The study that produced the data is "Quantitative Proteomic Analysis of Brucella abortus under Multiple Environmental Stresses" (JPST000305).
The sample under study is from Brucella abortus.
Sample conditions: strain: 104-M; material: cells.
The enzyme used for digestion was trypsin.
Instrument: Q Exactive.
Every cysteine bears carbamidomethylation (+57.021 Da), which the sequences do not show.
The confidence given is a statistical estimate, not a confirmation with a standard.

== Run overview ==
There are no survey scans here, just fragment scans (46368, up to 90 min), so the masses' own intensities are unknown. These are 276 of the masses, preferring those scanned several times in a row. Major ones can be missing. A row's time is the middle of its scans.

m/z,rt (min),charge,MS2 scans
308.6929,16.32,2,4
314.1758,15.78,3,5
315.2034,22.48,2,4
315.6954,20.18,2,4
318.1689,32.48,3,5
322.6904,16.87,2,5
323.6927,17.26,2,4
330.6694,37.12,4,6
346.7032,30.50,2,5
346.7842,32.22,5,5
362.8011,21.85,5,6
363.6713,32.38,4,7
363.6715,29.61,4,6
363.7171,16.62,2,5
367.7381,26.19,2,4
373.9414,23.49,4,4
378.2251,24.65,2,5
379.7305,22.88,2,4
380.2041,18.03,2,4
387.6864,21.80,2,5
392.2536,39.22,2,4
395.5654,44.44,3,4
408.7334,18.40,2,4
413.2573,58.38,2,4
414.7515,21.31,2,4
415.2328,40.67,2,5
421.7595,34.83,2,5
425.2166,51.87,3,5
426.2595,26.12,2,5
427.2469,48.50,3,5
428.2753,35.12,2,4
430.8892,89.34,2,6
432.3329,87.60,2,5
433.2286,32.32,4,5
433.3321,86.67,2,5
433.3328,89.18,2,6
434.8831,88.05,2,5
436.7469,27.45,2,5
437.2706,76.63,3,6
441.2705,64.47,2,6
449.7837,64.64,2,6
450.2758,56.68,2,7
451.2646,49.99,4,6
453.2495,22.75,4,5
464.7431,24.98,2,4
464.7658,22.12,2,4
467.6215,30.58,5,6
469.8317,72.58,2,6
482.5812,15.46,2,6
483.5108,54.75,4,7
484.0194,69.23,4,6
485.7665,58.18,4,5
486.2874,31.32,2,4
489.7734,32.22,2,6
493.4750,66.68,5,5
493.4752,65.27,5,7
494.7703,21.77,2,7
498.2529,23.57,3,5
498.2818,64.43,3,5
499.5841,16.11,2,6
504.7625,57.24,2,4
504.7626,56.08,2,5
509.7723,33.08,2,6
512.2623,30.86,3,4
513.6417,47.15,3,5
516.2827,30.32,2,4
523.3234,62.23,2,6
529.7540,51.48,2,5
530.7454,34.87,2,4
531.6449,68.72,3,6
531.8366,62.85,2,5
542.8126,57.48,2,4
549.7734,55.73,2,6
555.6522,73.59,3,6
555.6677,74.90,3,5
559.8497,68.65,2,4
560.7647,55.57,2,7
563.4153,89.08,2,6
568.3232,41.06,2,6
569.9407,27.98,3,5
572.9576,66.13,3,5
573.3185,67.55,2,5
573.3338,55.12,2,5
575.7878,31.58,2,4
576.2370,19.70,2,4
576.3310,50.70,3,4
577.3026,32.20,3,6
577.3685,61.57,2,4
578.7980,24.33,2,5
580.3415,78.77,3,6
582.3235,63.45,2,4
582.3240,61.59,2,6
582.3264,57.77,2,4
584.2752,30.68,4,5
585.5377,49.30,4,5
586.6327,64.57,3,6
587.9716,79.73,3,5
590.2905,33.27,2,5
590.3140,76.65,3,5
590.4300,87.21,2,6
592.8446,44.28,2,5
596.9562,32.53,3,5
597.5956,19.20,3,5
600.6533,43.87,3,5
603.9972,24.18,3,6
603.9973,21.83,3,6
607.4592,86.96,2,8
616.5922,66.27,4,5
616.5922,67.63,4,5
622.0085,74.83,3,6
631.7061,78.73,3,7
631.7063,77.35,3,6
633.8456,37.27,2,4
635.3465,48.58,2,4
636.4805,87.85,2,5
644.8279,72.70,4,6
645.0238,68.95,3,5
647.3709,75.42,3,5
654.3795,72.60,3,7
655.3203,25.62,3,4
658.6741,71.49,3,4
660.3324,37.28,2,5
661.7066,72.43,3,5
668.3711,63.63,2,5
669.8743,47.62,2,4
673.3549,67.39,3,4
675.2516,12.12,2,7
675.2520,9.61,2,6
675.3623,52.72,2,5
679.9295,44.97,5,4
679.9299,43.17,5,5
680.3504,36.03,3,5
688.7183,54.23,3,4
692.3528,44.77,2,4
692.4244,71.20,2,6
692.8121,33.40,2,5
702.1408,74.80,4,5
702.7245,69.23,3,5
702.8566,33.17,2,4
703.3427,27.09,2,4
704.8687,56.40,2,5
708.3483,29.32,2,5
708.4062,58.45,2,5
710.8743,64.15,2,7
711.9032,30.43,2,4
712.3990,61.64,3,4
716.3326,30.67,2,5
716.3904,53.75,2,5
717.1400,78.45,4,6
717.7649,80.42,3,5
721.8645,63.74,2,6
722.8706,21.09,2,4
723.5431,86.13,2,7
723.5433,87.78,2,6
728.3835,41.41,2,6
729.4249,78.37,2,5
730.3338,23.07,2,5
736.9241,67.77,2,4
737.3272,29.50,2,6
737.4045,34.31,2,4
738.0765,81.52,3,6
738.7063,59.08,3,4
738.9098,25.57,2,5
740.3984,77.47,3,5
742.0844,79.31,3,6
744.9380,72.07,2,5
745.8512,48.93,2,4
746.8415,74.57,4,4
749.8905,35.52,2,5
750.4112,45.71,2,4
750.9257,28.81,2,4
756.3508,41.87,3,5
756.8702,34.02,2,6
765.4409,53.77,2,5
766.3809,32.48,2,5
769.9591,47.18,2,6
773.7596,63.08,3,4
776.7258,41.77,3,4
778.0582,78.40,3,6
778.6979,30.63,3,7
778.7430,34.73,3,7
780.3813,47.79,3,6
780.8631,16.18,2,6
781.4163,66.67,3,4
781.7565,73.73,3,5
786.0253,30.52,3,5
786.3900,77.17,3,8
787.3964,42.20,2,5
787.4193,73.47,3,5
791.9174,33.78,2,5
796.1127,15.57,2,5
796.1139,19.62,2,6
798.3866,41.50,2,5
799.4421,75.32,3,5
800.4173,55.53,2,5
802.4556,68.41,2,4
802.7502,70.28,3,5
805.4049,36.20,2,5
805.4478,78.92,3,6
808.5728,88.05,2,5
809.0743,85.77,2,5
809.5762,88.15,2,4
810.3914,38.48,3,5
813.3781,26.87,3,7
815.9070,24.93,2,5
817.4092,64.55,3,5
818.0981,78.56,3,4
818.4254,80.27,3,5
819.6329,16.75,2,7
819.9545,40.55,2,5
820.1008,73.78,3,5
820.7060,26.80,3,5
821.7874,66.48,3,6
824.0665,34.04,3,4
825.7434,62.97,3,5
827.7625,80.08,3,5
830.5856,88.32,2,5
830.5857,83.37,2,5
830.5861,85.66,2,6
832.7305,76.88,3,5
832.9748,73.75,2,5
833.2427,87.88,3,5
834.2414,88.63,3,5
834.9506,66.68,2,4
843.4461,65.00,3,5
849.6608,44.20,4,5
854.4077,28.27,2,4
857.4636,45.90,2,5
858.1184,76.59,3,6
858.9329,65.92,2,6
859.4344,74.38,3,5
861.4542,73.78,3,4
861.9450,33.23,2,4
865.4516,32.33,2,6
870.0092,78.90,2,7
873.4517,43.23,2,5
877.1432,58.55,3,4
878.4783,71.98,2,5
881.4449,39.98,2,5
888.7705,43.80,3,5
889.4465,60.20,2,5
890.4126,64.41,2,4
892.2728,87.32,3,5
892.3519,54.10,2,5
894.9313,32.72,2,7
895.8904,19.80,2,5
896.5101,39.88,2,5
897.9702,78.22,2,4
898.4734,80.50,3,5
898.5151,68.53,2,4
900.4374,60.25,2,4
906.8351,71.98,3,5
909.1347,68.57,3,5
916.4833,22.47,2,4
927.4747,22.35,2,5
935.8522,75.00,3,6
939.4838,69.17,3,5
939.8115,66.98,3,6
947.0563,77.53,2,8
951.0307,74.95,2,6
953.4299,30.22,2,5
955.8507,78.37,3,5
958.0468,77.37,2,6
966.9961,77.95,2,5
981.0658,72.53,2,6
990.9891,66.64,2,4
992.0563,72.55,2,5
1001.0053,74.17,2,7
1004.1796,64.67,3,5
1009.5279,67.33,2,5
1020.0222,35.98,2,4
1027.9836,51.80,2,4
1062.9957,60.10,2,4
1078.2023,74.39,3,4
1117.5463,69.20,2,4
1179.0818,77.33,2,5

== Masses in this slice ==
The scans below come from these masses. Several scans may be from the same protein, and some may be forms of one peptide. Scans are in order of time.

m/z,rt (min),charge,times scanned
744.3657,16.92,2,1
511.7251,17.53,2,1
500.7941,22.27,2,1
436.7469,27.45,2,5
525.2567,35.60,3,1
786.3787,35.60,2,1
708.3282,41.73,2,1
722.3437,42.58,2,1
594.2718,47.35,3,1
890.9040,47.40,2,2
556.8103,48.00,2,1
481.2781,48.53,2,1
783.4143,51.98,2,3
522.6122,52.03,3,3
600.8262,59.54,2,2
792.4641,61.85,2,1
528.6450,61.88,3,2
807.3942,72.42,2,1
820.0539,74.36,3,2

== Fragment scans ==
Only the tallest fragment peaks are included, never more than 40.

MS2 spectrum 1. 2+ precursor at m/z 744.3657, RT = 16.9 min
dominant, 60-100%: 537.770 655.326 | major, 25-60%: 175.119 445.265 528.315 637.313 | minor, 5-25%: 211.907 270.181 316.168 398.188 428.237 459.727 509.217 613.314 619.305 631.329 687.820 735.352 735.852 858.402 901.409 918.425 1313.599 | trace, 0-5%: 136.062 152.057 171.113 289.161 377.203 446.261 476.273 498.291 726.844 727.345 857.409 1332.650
Peak labels:
  175.119 y1 +R
  445.265 y3 +NR
  631.329 y5 +AD
  918.425 y8 +ATD
  459.727 y8++
  537.770 y10++ +GV
  687.820 y13++ +GQD
  171.113 b2 +IG
  857.409 b9
  1313.599 b13
  428.237 y3-NH3
  613.314 y5-H2O
  901.409 y8-NH3
  735.352 parent-H2O++
  735.852 parent-NH3++
Ranking:
#1 IGQDGVATDADNRR, high

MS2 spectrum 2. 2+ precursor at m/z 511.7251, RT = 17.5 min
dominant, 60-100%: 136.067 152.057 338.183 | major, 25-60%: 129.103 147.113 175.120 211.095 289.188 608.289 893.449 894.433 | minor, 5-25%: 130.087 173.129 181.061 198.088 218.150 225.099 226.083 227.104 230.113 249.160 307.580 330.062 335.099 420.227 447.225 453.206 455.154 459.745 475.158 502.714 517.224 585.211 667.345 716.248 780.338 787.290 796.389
Peak labels:
  147.113 y1 +K
  218.150 y2 +A
  289.188 y3 +A
  420.227 y4 +M
  608.289 y6 +GM
  780.338 y8 +GD
  129.103 y1-H2O
  130.087 y1-NH3
  225.099 b2-H2O
  226.083 b2-NH3
  455.154 b5-NH3
  585.211 b6-H2O
  716.248 b7-H2O
  787.290 b8-H2O
  502.714 parent-H2O++
Ranking:
#1 QNGDGMMAAK, high

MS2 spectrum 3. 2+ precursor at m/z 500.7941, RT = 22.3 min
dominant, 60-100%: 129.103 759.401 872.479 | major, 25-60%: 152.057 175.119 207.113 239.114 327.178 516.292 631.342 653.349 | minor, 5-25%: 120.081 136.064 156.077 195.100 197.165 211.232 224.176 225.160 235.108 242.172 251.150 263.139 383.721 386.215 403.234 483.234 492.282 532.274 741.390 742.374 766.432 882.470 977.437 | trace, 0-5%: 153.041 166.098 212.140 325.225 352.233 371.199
Peak labels:
  175.119 y1 +R
  403.234 y3 +VE
  532.274 y4 +E
  631.342 y5 +V
  759.401 y6 +Q
  872.479 y7 +L
  741.390 y6-H2O
  742.374 y6-NH3
  371.199 y6-H2O++
  224.176 b2-H2O
  225.160 b2-NH3
  352.233 b3-H2O
  492.282 parent-NH3++
Ranking:
#1 KLQVEVER, high

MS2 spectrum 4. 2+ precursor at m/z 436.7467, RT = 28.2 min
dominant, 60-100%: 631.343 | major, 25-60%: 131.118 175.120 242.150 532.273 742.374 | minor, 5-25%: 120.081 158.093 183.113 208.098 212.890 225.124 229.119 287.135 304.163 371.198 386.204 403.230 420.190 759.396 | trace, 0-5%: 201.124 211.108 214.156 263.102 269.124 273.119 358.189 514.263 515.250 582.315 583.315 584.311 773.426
Against scan 3, the neutral mass is about 128.09 Da lighter. The peaks in common include that scan's y1, y3, y4, y5 and y6.
Peak labels:
  175.120 y1 +R
  304.163 y2 +E
  403.230 y3 +V
  532.273 y4 +E
  631.343 y5 +V
  759.396 y6 +Q
  242.150 b2 +LQ
  158.093 y1-NH3
  287.135 y2-NH3
  386.204 y3-NH3
  514.263 y4-H2O
  515.250 y4-NH3
  742.374 y6-NH3
  371.198 y6-H2O++
  225.124 b2-NH3
  214.156 a2
  201.124 int(VE-CO)
  211.108 int(VE-H2O)
  229.119 int(VE)
Ranking:
#1 LQVEVER, high

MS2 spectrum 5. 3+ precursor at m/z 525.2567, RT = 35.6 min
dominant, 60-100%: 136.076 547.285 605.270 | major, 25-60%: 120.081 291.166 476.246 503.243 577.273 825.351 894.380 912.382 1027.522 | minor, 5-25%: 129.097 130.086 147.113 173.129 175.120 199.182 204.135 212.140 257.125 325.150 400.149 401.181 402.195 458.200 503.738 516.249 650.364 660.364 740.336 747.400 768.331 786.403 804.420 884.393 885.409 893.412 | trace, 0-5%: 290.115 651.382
Peak labels:
  147.113 y1 +K
  204.135 y2 +G
  291.166 y3 +S
  476.246 y5 +GQ
  547.285 y6 +A
  660.364 y7 +L
  747.400 y8 +S
  804.420 y9 +G
  401.181 b3 +RED
  458.200 b4 +G
  605.270 b5 +F
  768.331 b6 +Y
  825.351 b7 +G
  912.382 b8 +S
  577.273 b11++ +LAG
  130.086 y1-NH3
  402.195 y4-NH3
  786.403 y9-H2O
  894.380 b8-H2O
  740.336 a6
  884.393 a8
  257.125 int(AGQ)
  120.081 imm. F
  136.076 imm. Y
Ranking:
#1 REDGFYGSLAGQSGK picked at isotope +2, high

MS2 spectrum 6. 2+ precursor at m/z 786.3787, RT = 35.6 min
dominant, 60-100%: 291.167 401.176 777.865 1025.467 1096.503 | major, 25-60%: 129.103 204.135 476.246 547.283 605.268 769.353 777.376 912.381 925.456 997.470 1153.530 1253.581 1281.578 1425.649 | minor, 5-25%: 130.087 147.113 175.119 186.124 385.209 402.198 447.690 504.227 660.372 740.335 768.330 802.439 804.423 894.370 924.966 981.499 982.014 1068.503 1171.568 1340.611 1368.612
Peak labels:
  147.113 y1 +K
  204.135 y2 +G
  291.167 y3 +S
  476.246 y5 +GQ
  547.283 y6 +A
  660.372 y7 +L
  804.423 y9 +GS
  1171.568 y12 +GFY
  401.176 b3 +RED
  605.268 b5 +GF
  768.330 b6 +Y
  912.381 b8 +GS
  1025.467 b9 +L
  1096.503 b10 +A
  1153.530 b11 +G
  1281.578 b12 +Q
  1368.612 b13 +S
  1425.649 b14 +G
  129.103 y1-H2O
  130.087 y1-NH3
  186.124 y2-H2O
  402.198 y4-NH3
  894.370 b8-H2O
  447.690 b8-H2O++
  504.227 b9-H2O++
  740.335 a6
  997.470 a9
  1068.503 a10
  777.376 parent-H2O++
  777.865 parent-NH3++
Ranking:
#1 REDGFYGSLAGQSGK, high

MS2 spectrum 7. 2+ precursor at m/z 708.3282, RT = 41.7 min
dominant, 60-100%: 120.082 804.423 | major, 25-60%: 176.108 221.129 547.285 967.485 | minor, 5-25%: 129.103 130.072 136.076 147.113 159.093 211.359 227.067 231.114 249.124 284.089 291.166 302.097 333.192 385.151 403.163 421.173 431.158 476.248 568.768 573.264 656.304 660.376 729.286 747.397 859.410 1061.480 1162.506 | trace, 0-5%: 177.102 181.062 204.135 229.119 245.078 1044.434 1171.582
Against scan 6, the neutral mass is about 156.10 Da lighter. Shared peaks include scan 6's y1, y2, y3, y5, y6, y7, y9 and y12. Shifted by that mass: scan 6's b3 to 245.078 (b2 here).
Peak labels:
  147.113 y1 +K
  204.135 y2 +G
  291.166 y3 +S
  476.248 y5 +GQ
  547.285 y6 +A
  660.376 y7 +L
  747.397 y8 +S
  804.423 y9 +G
  967.485 y10 +Y
  1171.582 y12 +GF
  245.078 b2 +ED
  302.097 b3 +G
  129.103 y1-H2O
  227.067 b2-H2O
  284.089 b3-H2O
  431.158 b4-H2O
  120.082 imm. F
  136.076 imm. Y
Ranking:
#1 EDGFYGSLAGQSGK, high

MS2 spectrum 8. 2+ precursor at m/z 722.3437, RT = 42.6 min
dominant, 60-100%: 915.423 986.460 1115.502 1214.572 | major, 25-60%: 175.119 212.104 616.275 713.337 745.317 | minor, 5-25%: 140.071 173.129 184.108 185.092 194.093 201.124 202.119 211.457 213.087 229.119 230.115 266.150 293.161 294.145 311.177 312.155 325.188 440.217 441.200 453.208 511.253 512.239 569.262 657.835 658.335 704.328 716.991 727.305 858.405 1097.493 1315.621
Peak labels:
  175.119 y1 +R
  453.208 y3 +YD
  616.275 y4 +Y
  745.317 y5 +E
  858.405 y6 +I
  915.423 y7 +G
  986.460 y8 +A
  1115.502 y9 +E
  1214.572 y10 +V
  1315.621 y11 +T
  230.115 b2 +QT
  727.305 y5-H2O
  1097.493 y9-H2O
  212.104 b2-H2O
  213.087 b2-NH3
  312.155 b3-NH3
  440.217 b4-H2O
  441.200 b4-NH3
  511.253 b5-H2O
  512.239 b5-NH3
  569.262 b6-NH3
  202.119 a2
  713.337 parent-H2O++
  173.129 int(TV-CO)
  201.124 int(TV)
  229.119 int(VE)
Ranking:
#1 QTVEAGIEYYDR, high

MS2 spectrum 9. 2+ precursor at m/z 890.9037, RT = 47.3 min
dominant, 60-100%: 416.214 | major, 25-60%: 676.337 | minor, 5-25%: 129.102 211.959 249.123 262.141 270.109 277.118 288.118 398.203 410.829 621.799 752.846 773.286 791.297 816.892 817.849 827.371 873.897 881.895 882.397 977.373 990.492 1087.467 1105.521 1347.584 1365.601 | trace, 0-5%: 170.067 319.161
Peak labels:
  262.141 y2 +DK
  319.161 y3 +G
  416.214 y4 +P
  676.337 y6 +PY
  990.492 y8 +WK
  1105.521 y9 +D
  621.799 y10++ +H
  752.846 y12++ +FD
  277.118 b2 +EF
  791.297 b6
  977.373 b7 +W
  1365.601 b10 +KPY
  817.849 b13++ +PGD
  129.102 y1-H2O
  398.203 y4-H2O
  773.286 b6-H2O
  1087.467 b8-H2O
  1347.584 b10-H2O
  249.123 a2
  881.895 parent-H2O++
  882.397 parent-NH3++
  270.109 int(PGD)
Ranking:
#1 EFFDHDWKPYPGDK, high

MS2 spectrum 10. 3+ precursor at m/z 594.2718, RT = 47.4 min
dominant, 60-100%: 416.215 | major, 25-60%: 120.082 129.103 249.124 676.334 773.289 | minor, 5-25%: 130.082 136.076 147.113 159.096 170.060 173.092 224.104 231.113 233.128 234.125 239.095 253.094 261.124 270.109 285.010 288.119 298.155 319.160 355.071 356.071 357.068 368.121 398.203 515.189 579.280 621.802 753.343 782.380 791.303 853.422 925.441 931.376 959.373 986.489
The same neutral mass as scan 9, at another charge and at about the same time. Recurring here: that scan's b6, y3, y4, y6 and y10++.
Peak labels:
  147.113 y1 +K
  319.160 y3 +GD
  416.215 y4 +P
  579.280 y5 +Y
  676.334 y6 +P
  621.802 y10++
  791.303 b6
  129.103 y1-H2O
  398.203 y4-H2O
  773.289 b6-H2O
  959.373 b7-H2O
  249.124 a2
  233.128 int(PY-CO)
  253.094 int(DH)
  261.124 int(PY)
  270.109 int(PGD)
  368.121 int(DHD)
  515.189 int(FDHD)
  120.082 imm. F
  136.076 imm. Y
Ranking:
#1 EFFDHDWKPYPGDK, high

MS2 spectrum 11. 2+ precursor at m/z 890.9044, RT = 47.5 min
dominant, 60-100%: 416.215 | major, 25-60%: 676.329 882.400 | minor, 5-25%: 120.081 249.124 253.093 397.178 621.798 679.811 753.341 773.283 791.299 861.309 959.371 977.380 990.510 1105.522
Same neutral mass as scan 10, at another charge and at about the same time. The peaks in common include scan 10's b6, y4, y6 and y10++.
Peak labels:
  416.215 y4
  676.329 y6 +PY
  990.510 y8 +WK
  1105.522 y9 +D
  621.798 y10++ +H
  791.299 b6
  977.380 b7 +W
  773.283 b6-H2O
  959.371 b7-H2O
  249.124 a2
  882.400 parent-NH3++
  253.093 int(DH)
  120.081 imm. F
Ranking:
#1 EFFDHDWKPYPGDK, fairly high

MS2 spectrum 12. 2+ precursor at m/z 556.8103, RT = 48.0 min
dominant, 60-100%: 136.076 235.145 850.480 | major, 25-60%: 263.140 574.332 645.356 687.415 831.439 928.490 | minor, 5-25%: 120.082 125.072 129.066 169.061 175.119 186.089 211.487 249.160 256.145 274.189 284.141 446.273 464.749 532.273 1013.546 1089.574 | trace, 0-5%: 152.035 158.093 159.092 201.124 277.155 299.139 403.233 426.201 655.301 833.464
Peak labels:
  175.119 y1 +R
  446.273 y4 +SAL
  574.332 y5 +Q
  687.415 y6 +L
  850.480 y7 +Y
  1013.546 y8 +Y
  263.140 b2 +VY
  426.201 b3 +Y
  158.093 y1-NH3
  235.145 a2
  249.160 int(YL-CO)
  277.155 int(YL)
  136.076 imm. Y
Ranking:
#1 VYYLQSALR, high
Probable second peptide in the scan: GQPWLEEVR (2+, m/z 557.29): b2 186.089, y2 274.189, y3 403.233, y4 532.273, y5 645.356, y6 831.439, y7 928.490

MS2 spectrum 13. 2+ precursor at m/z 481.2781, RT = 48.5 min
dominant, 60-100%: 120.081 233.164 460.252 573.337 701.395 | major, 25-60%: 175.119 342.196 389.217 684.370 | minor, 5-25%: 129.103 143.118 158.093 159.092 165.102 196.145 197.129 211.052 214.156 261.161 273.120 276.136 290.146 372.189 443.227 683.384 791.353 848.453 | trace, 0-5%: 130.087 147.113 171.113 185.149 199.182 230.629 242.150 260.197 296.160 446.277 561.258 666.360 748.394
Peak labels:
  175.119 y1 +R
  290.146 y2 +D
  460.252 y4 +AV
  230.629 y4++
  701.395 y6 +QI
  261.161 b2 +LF
  389.217 b3 +Q
  573.337 b5 +IA
  158.093 y1-NH3
  273.120 y2-NH3
  443.227 y4-NH3
  683.384 y6-H2O
  684.370 y6-NH3
  342.196 y6-H2O++
  372.189 b3-NH3
  233.164 a2
  143.118 int(AV-CO)
  171.113 int(AV)
  214.156 int(QI-CO)
  242.150 int(QI)
  276.136 int(FQ)
  120.081 imm. F
Ranking:
#1 LFQIAVDR, high

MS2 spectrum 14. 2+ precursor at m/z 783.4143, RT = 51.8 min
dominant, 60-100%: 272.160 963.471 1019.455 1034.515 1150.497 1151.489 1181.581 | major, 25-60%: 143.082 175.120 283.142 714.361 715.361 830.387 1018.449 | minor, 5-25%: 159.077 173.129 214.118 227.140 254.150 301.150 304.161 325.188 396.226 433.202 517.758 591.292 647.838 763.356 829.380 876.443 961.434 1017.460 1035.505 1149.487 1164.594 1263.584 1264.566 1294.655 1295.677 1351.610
Peak labels:
  175.120 y1 +R
  304.161 y2 +E
  433.202 y3 +E
  763.356 y6 +SKD
  876.443 y7 +L
  963.471 y8 +S
  1034.515 y9 +A
  517.758 y9++
  1181.581 y10 +F
  591.292 y10++
  1294.655 y11 +L
  647.838 y11++
  159.077 b2 +SA
  272.160 b3 +L
  254.150 b3-H2O
Ranking:
#1 SALLFASLSKDEER, high

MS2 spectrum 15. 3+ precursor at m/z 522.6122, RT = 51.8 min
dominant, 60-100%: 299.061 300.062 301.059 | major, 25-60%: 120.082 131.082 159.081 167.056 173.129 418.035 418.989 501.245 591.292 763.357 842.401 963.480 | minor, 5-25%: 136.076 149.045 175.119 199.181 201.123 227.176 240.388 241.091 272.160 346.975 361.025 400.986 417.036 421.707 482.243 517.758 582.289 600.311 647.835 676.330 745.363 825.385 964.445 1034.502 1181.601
Same neutral mass as scan 14, at another charge and at about the same time. Shared peaks include scan 14's b3, y1, y6, y8, y9, y9++, y10++ and y11++.
Peak labels:
  175.119 y1 +R
  676.330 y5
  763.357 y6 +S
  963.480 y8 +SL
  482.243 y8++
  1034.502 y9 +A
  517.758 y9++
  591.292 y10++ +F
  647.835 y11++ +L
  272.160 b3 +SAL
  582.289 y10-H2O++
  131.082 a2
  120.082 imm. F
Ranking:
#1 SALLFASLSKDEER, high

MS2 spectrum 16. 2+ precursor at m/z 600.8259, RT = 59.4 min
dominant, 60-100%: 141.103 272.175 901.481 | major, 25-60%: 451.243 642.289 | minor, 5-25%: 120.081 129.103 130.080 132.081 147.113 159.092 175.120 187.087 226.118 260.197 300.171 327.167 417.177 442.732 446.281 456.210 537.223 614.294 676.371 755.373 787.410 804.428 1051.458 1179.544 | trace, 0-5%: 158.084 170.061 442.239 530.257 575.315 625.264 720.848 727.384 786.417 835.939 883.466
Peak labels:
  147.113 y1 +K
  260.197 y2 +I
  446.281 y3 +W
  575.315 y4 +E
  676.371 y5 +T
  804.428 y6 +Q
  901.481 y7 +P
  451.243 y7++
  300.171 b2 +LW
  755.373 b6
  129.103 y1-H2O
  786.417 y6-H2O
  883.466 y7-H2O
  442.239 y7-H2O++
  442.732 y7-NH3++
  272.175 a2
  226.118 int(PQ)
  327.167 int(PQT)
  417.177 int(TEW)
  456.210 int(PQTE)
  642.289 int(PQTEW)
  159.092 imm. W
Ranking:
#1 LWPQTEWIK, high

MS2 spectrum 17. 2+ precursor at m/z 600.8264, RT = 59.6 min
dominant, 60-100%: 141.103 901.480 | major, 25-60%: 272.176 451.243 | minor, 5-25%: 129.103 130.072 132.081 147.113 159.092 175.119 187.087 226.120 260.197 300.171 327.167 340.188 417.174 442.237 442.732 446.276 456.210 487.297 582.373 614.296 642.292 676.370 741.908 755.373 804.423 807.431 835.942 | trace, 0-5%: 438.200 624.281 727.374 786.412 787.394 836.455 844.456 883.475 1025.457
The same precursor as scan 16 and at about the same time. Shared peaks include that scan's b6, y1, y2, y3, y5, y6, y7 and y7++.
Peak labels:
  147.113 y1 +K
  260.197 y2 +I
  446.276 y3 +W
  676.370 y5 +TE
  804.423 y6 +Q
  901.480 y7 +P
  451.243 y7++
  300.171 b2 +LW
  755.373 b6
  129.103 y1-H2O
  786.412 y6-H2O
  787.394 y6-NH3
  883.475 y7-H2O
  442.237 y7-H2O++
  442.732 y7-NH3++
  272.176 a2
  727.374 a6
  226.120 int(PQ)
  327.167 int(PQT)
  417.174 int(TEW)
  456.210 int(PQTE)
  642.292 int(PQTEW)
  159.092 imm. W
Ranking:
#1 LWPQTEWIK, high

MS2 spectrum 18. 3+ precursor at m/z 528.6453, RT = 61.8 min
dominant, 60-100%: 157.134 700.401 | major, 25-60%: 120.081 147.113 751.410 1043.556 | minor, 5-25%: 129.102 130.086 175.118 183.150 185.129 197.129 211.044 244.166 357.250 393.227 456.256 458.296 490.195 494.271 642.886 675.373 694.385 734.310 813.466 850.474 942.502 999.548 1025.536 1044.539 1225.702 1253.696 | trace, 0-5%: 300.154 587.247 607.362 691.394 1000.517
Peak labels:
  147.113 y1 +K
  357.250 y3 +PI
  458.296 y4 +T
  607.362 y10++
  642.886 y11++ +A
  700.401 y12++ +D
  185.129 b2 +AI
  300.154 b3 +D
  129.102 y1-H2O
  130.086 y1-NH3
  691.394 y12-H2O++
  157.134 a2
  456.256 int(DALR)
  120.081 imm. F
Ranking:
#1 AIDALRPFLETPIK, fairly high

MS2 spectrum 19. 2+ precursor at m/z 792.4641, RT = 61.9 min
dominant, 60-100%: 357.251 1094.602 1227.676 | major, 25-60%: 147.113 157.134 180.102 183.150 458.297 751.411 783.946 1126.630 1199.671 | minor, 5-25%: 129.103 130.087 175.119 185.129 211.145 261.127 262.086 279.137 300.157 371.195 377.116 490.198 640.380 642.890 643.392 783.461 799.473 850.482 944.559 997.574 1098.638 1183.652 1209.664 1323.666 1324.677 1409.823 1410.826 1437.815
Same neutral mass as scan 18, at another charge and at about the same time. The peaks in common include scan 18's b2, b3, y1, y3, y4 and y11++.
Peak labels:
  147.113 y1 +K
  357.251 y3 +PI
  458.297 y4 +T
  642.890 y11++
  185.129 b2 +AI
  300.157 b3 +D
  371.195 b4 +A
  640.380 b6 +LR
  1126.630 b10
  1227.676 b11 +T
  1437.815 b13 +PI
  129.103 y1-H2O
  130.087 y1-NH3
  1209.664 b11-H2O
  157.134 a2
  1098.638 a10
  1409.823 a13
  783.461 parent-H2O++
  783.946 parent-NH3++
  183.150 int(PI-CO)
  211.145 int(PI)
  643.392 y11++ isotope
  1410.826 a13 isotope
Ranking:
#1 AIDALRPFLETPIK, high
Probable second peptide in the scan: IM(ox)NDPFVGSLTFAR (2+, m/z 792.40): y1 175.119, b2 261.127, b4 490.198, y7 751.411, y8 850.482, y10 1094.602, y12 1323.666

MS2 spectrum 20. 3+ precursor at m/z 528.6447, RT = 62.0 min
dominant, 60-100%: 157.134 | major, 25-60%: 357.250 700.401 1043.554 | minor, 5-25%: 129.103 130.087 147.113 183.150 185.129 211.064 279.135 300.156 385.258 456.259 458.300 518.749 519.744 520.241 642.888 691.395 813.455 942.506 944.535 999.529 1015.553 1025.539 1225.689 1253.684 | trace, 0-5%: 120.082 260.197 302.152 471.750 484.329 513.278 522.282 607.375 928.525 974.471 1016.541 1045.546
The same neutral mass as scan 19, in a different charge state and at about the same time. Recurring here: that scan's b2, b3, y1, y3, y4 and y11++.
Peak labels:
  147.113 y1 +K
  260.197 y2 +I
  357.250 y3 +P
  458.300 y4 +T
  607.375 y10++
  642.888 y11++ +A
  700.401 y12++ +D
  185.129 b2 +AI
  300.156 b3 +D
  129.103 y1-H2O
  130.087 y1-NH3
  691.395 y12-H2O++
  157.134 a2
  456.259 int(DALR)
  120.082 imm. F
Ranking:
#1 AIDALRPFLETPIK, high

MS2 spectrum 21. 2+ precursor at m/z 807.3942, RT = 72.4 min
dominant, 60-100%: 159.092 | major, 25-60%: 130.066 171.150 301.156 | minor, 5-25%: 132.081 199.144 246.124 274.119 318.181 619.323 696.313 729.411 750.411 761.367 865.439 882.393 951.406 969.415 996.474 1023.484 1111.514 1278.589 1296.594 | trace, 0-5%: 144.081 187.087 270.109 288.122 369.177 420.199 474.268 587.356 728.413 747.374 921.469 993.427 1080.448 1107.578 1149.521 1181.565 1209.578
Peak labels:
  318.181 y2 +WL
  199.144 b2 +VV
  619.323 b6
  747.374 b7 +Q
  1023.484 b9 +FE
  1209.578 b10 +W
  1296.594 b11 +S
  301.156 b6-H2O++
  1278.589 b11-H2O
  171.150 a2
  246.124 int(WS-CO)
  274.119 int(WS)
  420.199 int(PGHQ)
  696.313 int(PGHQFE)
  159.092 imm. W
Ranking:
#1 VVEPGHQFEWSWL, high

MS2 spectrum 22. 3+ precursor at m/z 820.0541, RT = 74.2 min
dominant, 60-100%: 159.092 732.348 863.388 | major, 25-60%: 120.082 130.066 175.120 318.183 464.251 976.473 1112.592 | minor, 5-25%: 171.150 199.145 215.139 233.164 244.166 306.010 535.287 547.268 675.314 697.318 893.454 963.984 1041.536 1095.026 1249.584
Peak labels:
  175.120 y1 +R
  547.268 y4 +WAD
  732.348 y6 +GQ
  863.388 y7 +M
  976.473 y8 +L
  1249.584 y10 +SW
  199.145 b2 +VV
  464.251 b5-H2O
  171.150 a2
  120.082 imm. F
  159.092 imm. W
Ranking:
#1 VVEPGHQFEWSWLMGQWADR, fairly high

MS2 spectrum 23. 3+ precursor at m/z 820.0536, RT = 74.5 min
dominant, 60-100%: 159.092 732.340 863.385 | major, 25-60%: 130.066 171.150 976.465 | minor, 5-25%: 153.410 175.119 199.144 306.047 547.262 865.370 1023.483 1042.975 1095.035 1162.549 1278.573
The same precursor as scan 22 and at about the same time. The peaks in common include that scan's b2, y1, y4, y6, y7 and y8.
Peak labels:
  175.119 y1 +R
  547.262 y4 +WAD
  732.340 y6 +GQ
  863.385 y7 +M
  976.465 y8 +L
  1162.549 y9 +W
  199.144 b2 +VV
  1023.483 b9
  1278.573 b11-H2O
  171.150 a2
  159.092 imm. W
Ranking:
#1 VVEPGHQFEWSWLMGQWADR, fairly high

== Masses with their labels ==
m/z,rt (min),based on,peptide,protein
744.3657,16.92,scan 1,IGQDGVATDADNRR,manA
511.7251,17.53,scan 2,QNGDGMMAAK,manA
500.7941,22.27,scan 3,KLQVEVER,manA
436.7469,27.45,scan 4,LQVEVER,manA
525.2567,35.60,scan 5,REDGFYGSLAGQSGK picked at isotope +2,manA
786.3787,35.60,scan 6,REDGFYGSLAGQSGK,manA
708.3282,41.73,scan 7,EDGFYGSLAGQSGK,manA
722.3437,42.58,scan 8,QTVEAGIEYYDR,manA
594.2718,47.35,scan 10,EFFDHDWKPYPGDK,manA
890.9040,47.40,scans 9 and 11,EFFDHDWKPYPGDK,manA
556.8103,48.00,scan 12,VYYLQSALR,manA
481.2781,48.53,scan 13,LFQIAVDR,manA
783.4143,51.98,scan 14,SALLFASLSKDEER,manA
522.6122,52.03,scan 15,SALLFASLSKDEER,manA
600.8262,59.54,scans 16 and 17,LWPQTEWIK,manA
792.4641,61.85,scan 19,AIDALRPFLETPIK,manA
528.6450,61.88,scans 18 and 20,AIDALRPFLETPIK,manA
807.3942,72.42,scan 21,VVEPGHQFEWSWL,manA
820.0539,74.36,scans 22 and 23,VVEPGHQFEWSWLMGQWADR,manA

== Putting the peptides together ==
- Scans 1, 2, 3, 4, 5, 6, 7, 8, 9, 10, 11, 12, 13, 14, 15, 16, 17, 18, 19, 20, 21, 22 and 23: 15 peptides of ManA, mannose-6-phosphate isomerase (manA, Q57EJ1). These scans cover residues 7-14, 43-56, 81-92, 96-110, 224-237, 240-259, 261-270, 272-279 and 305-350 of its 390 residues.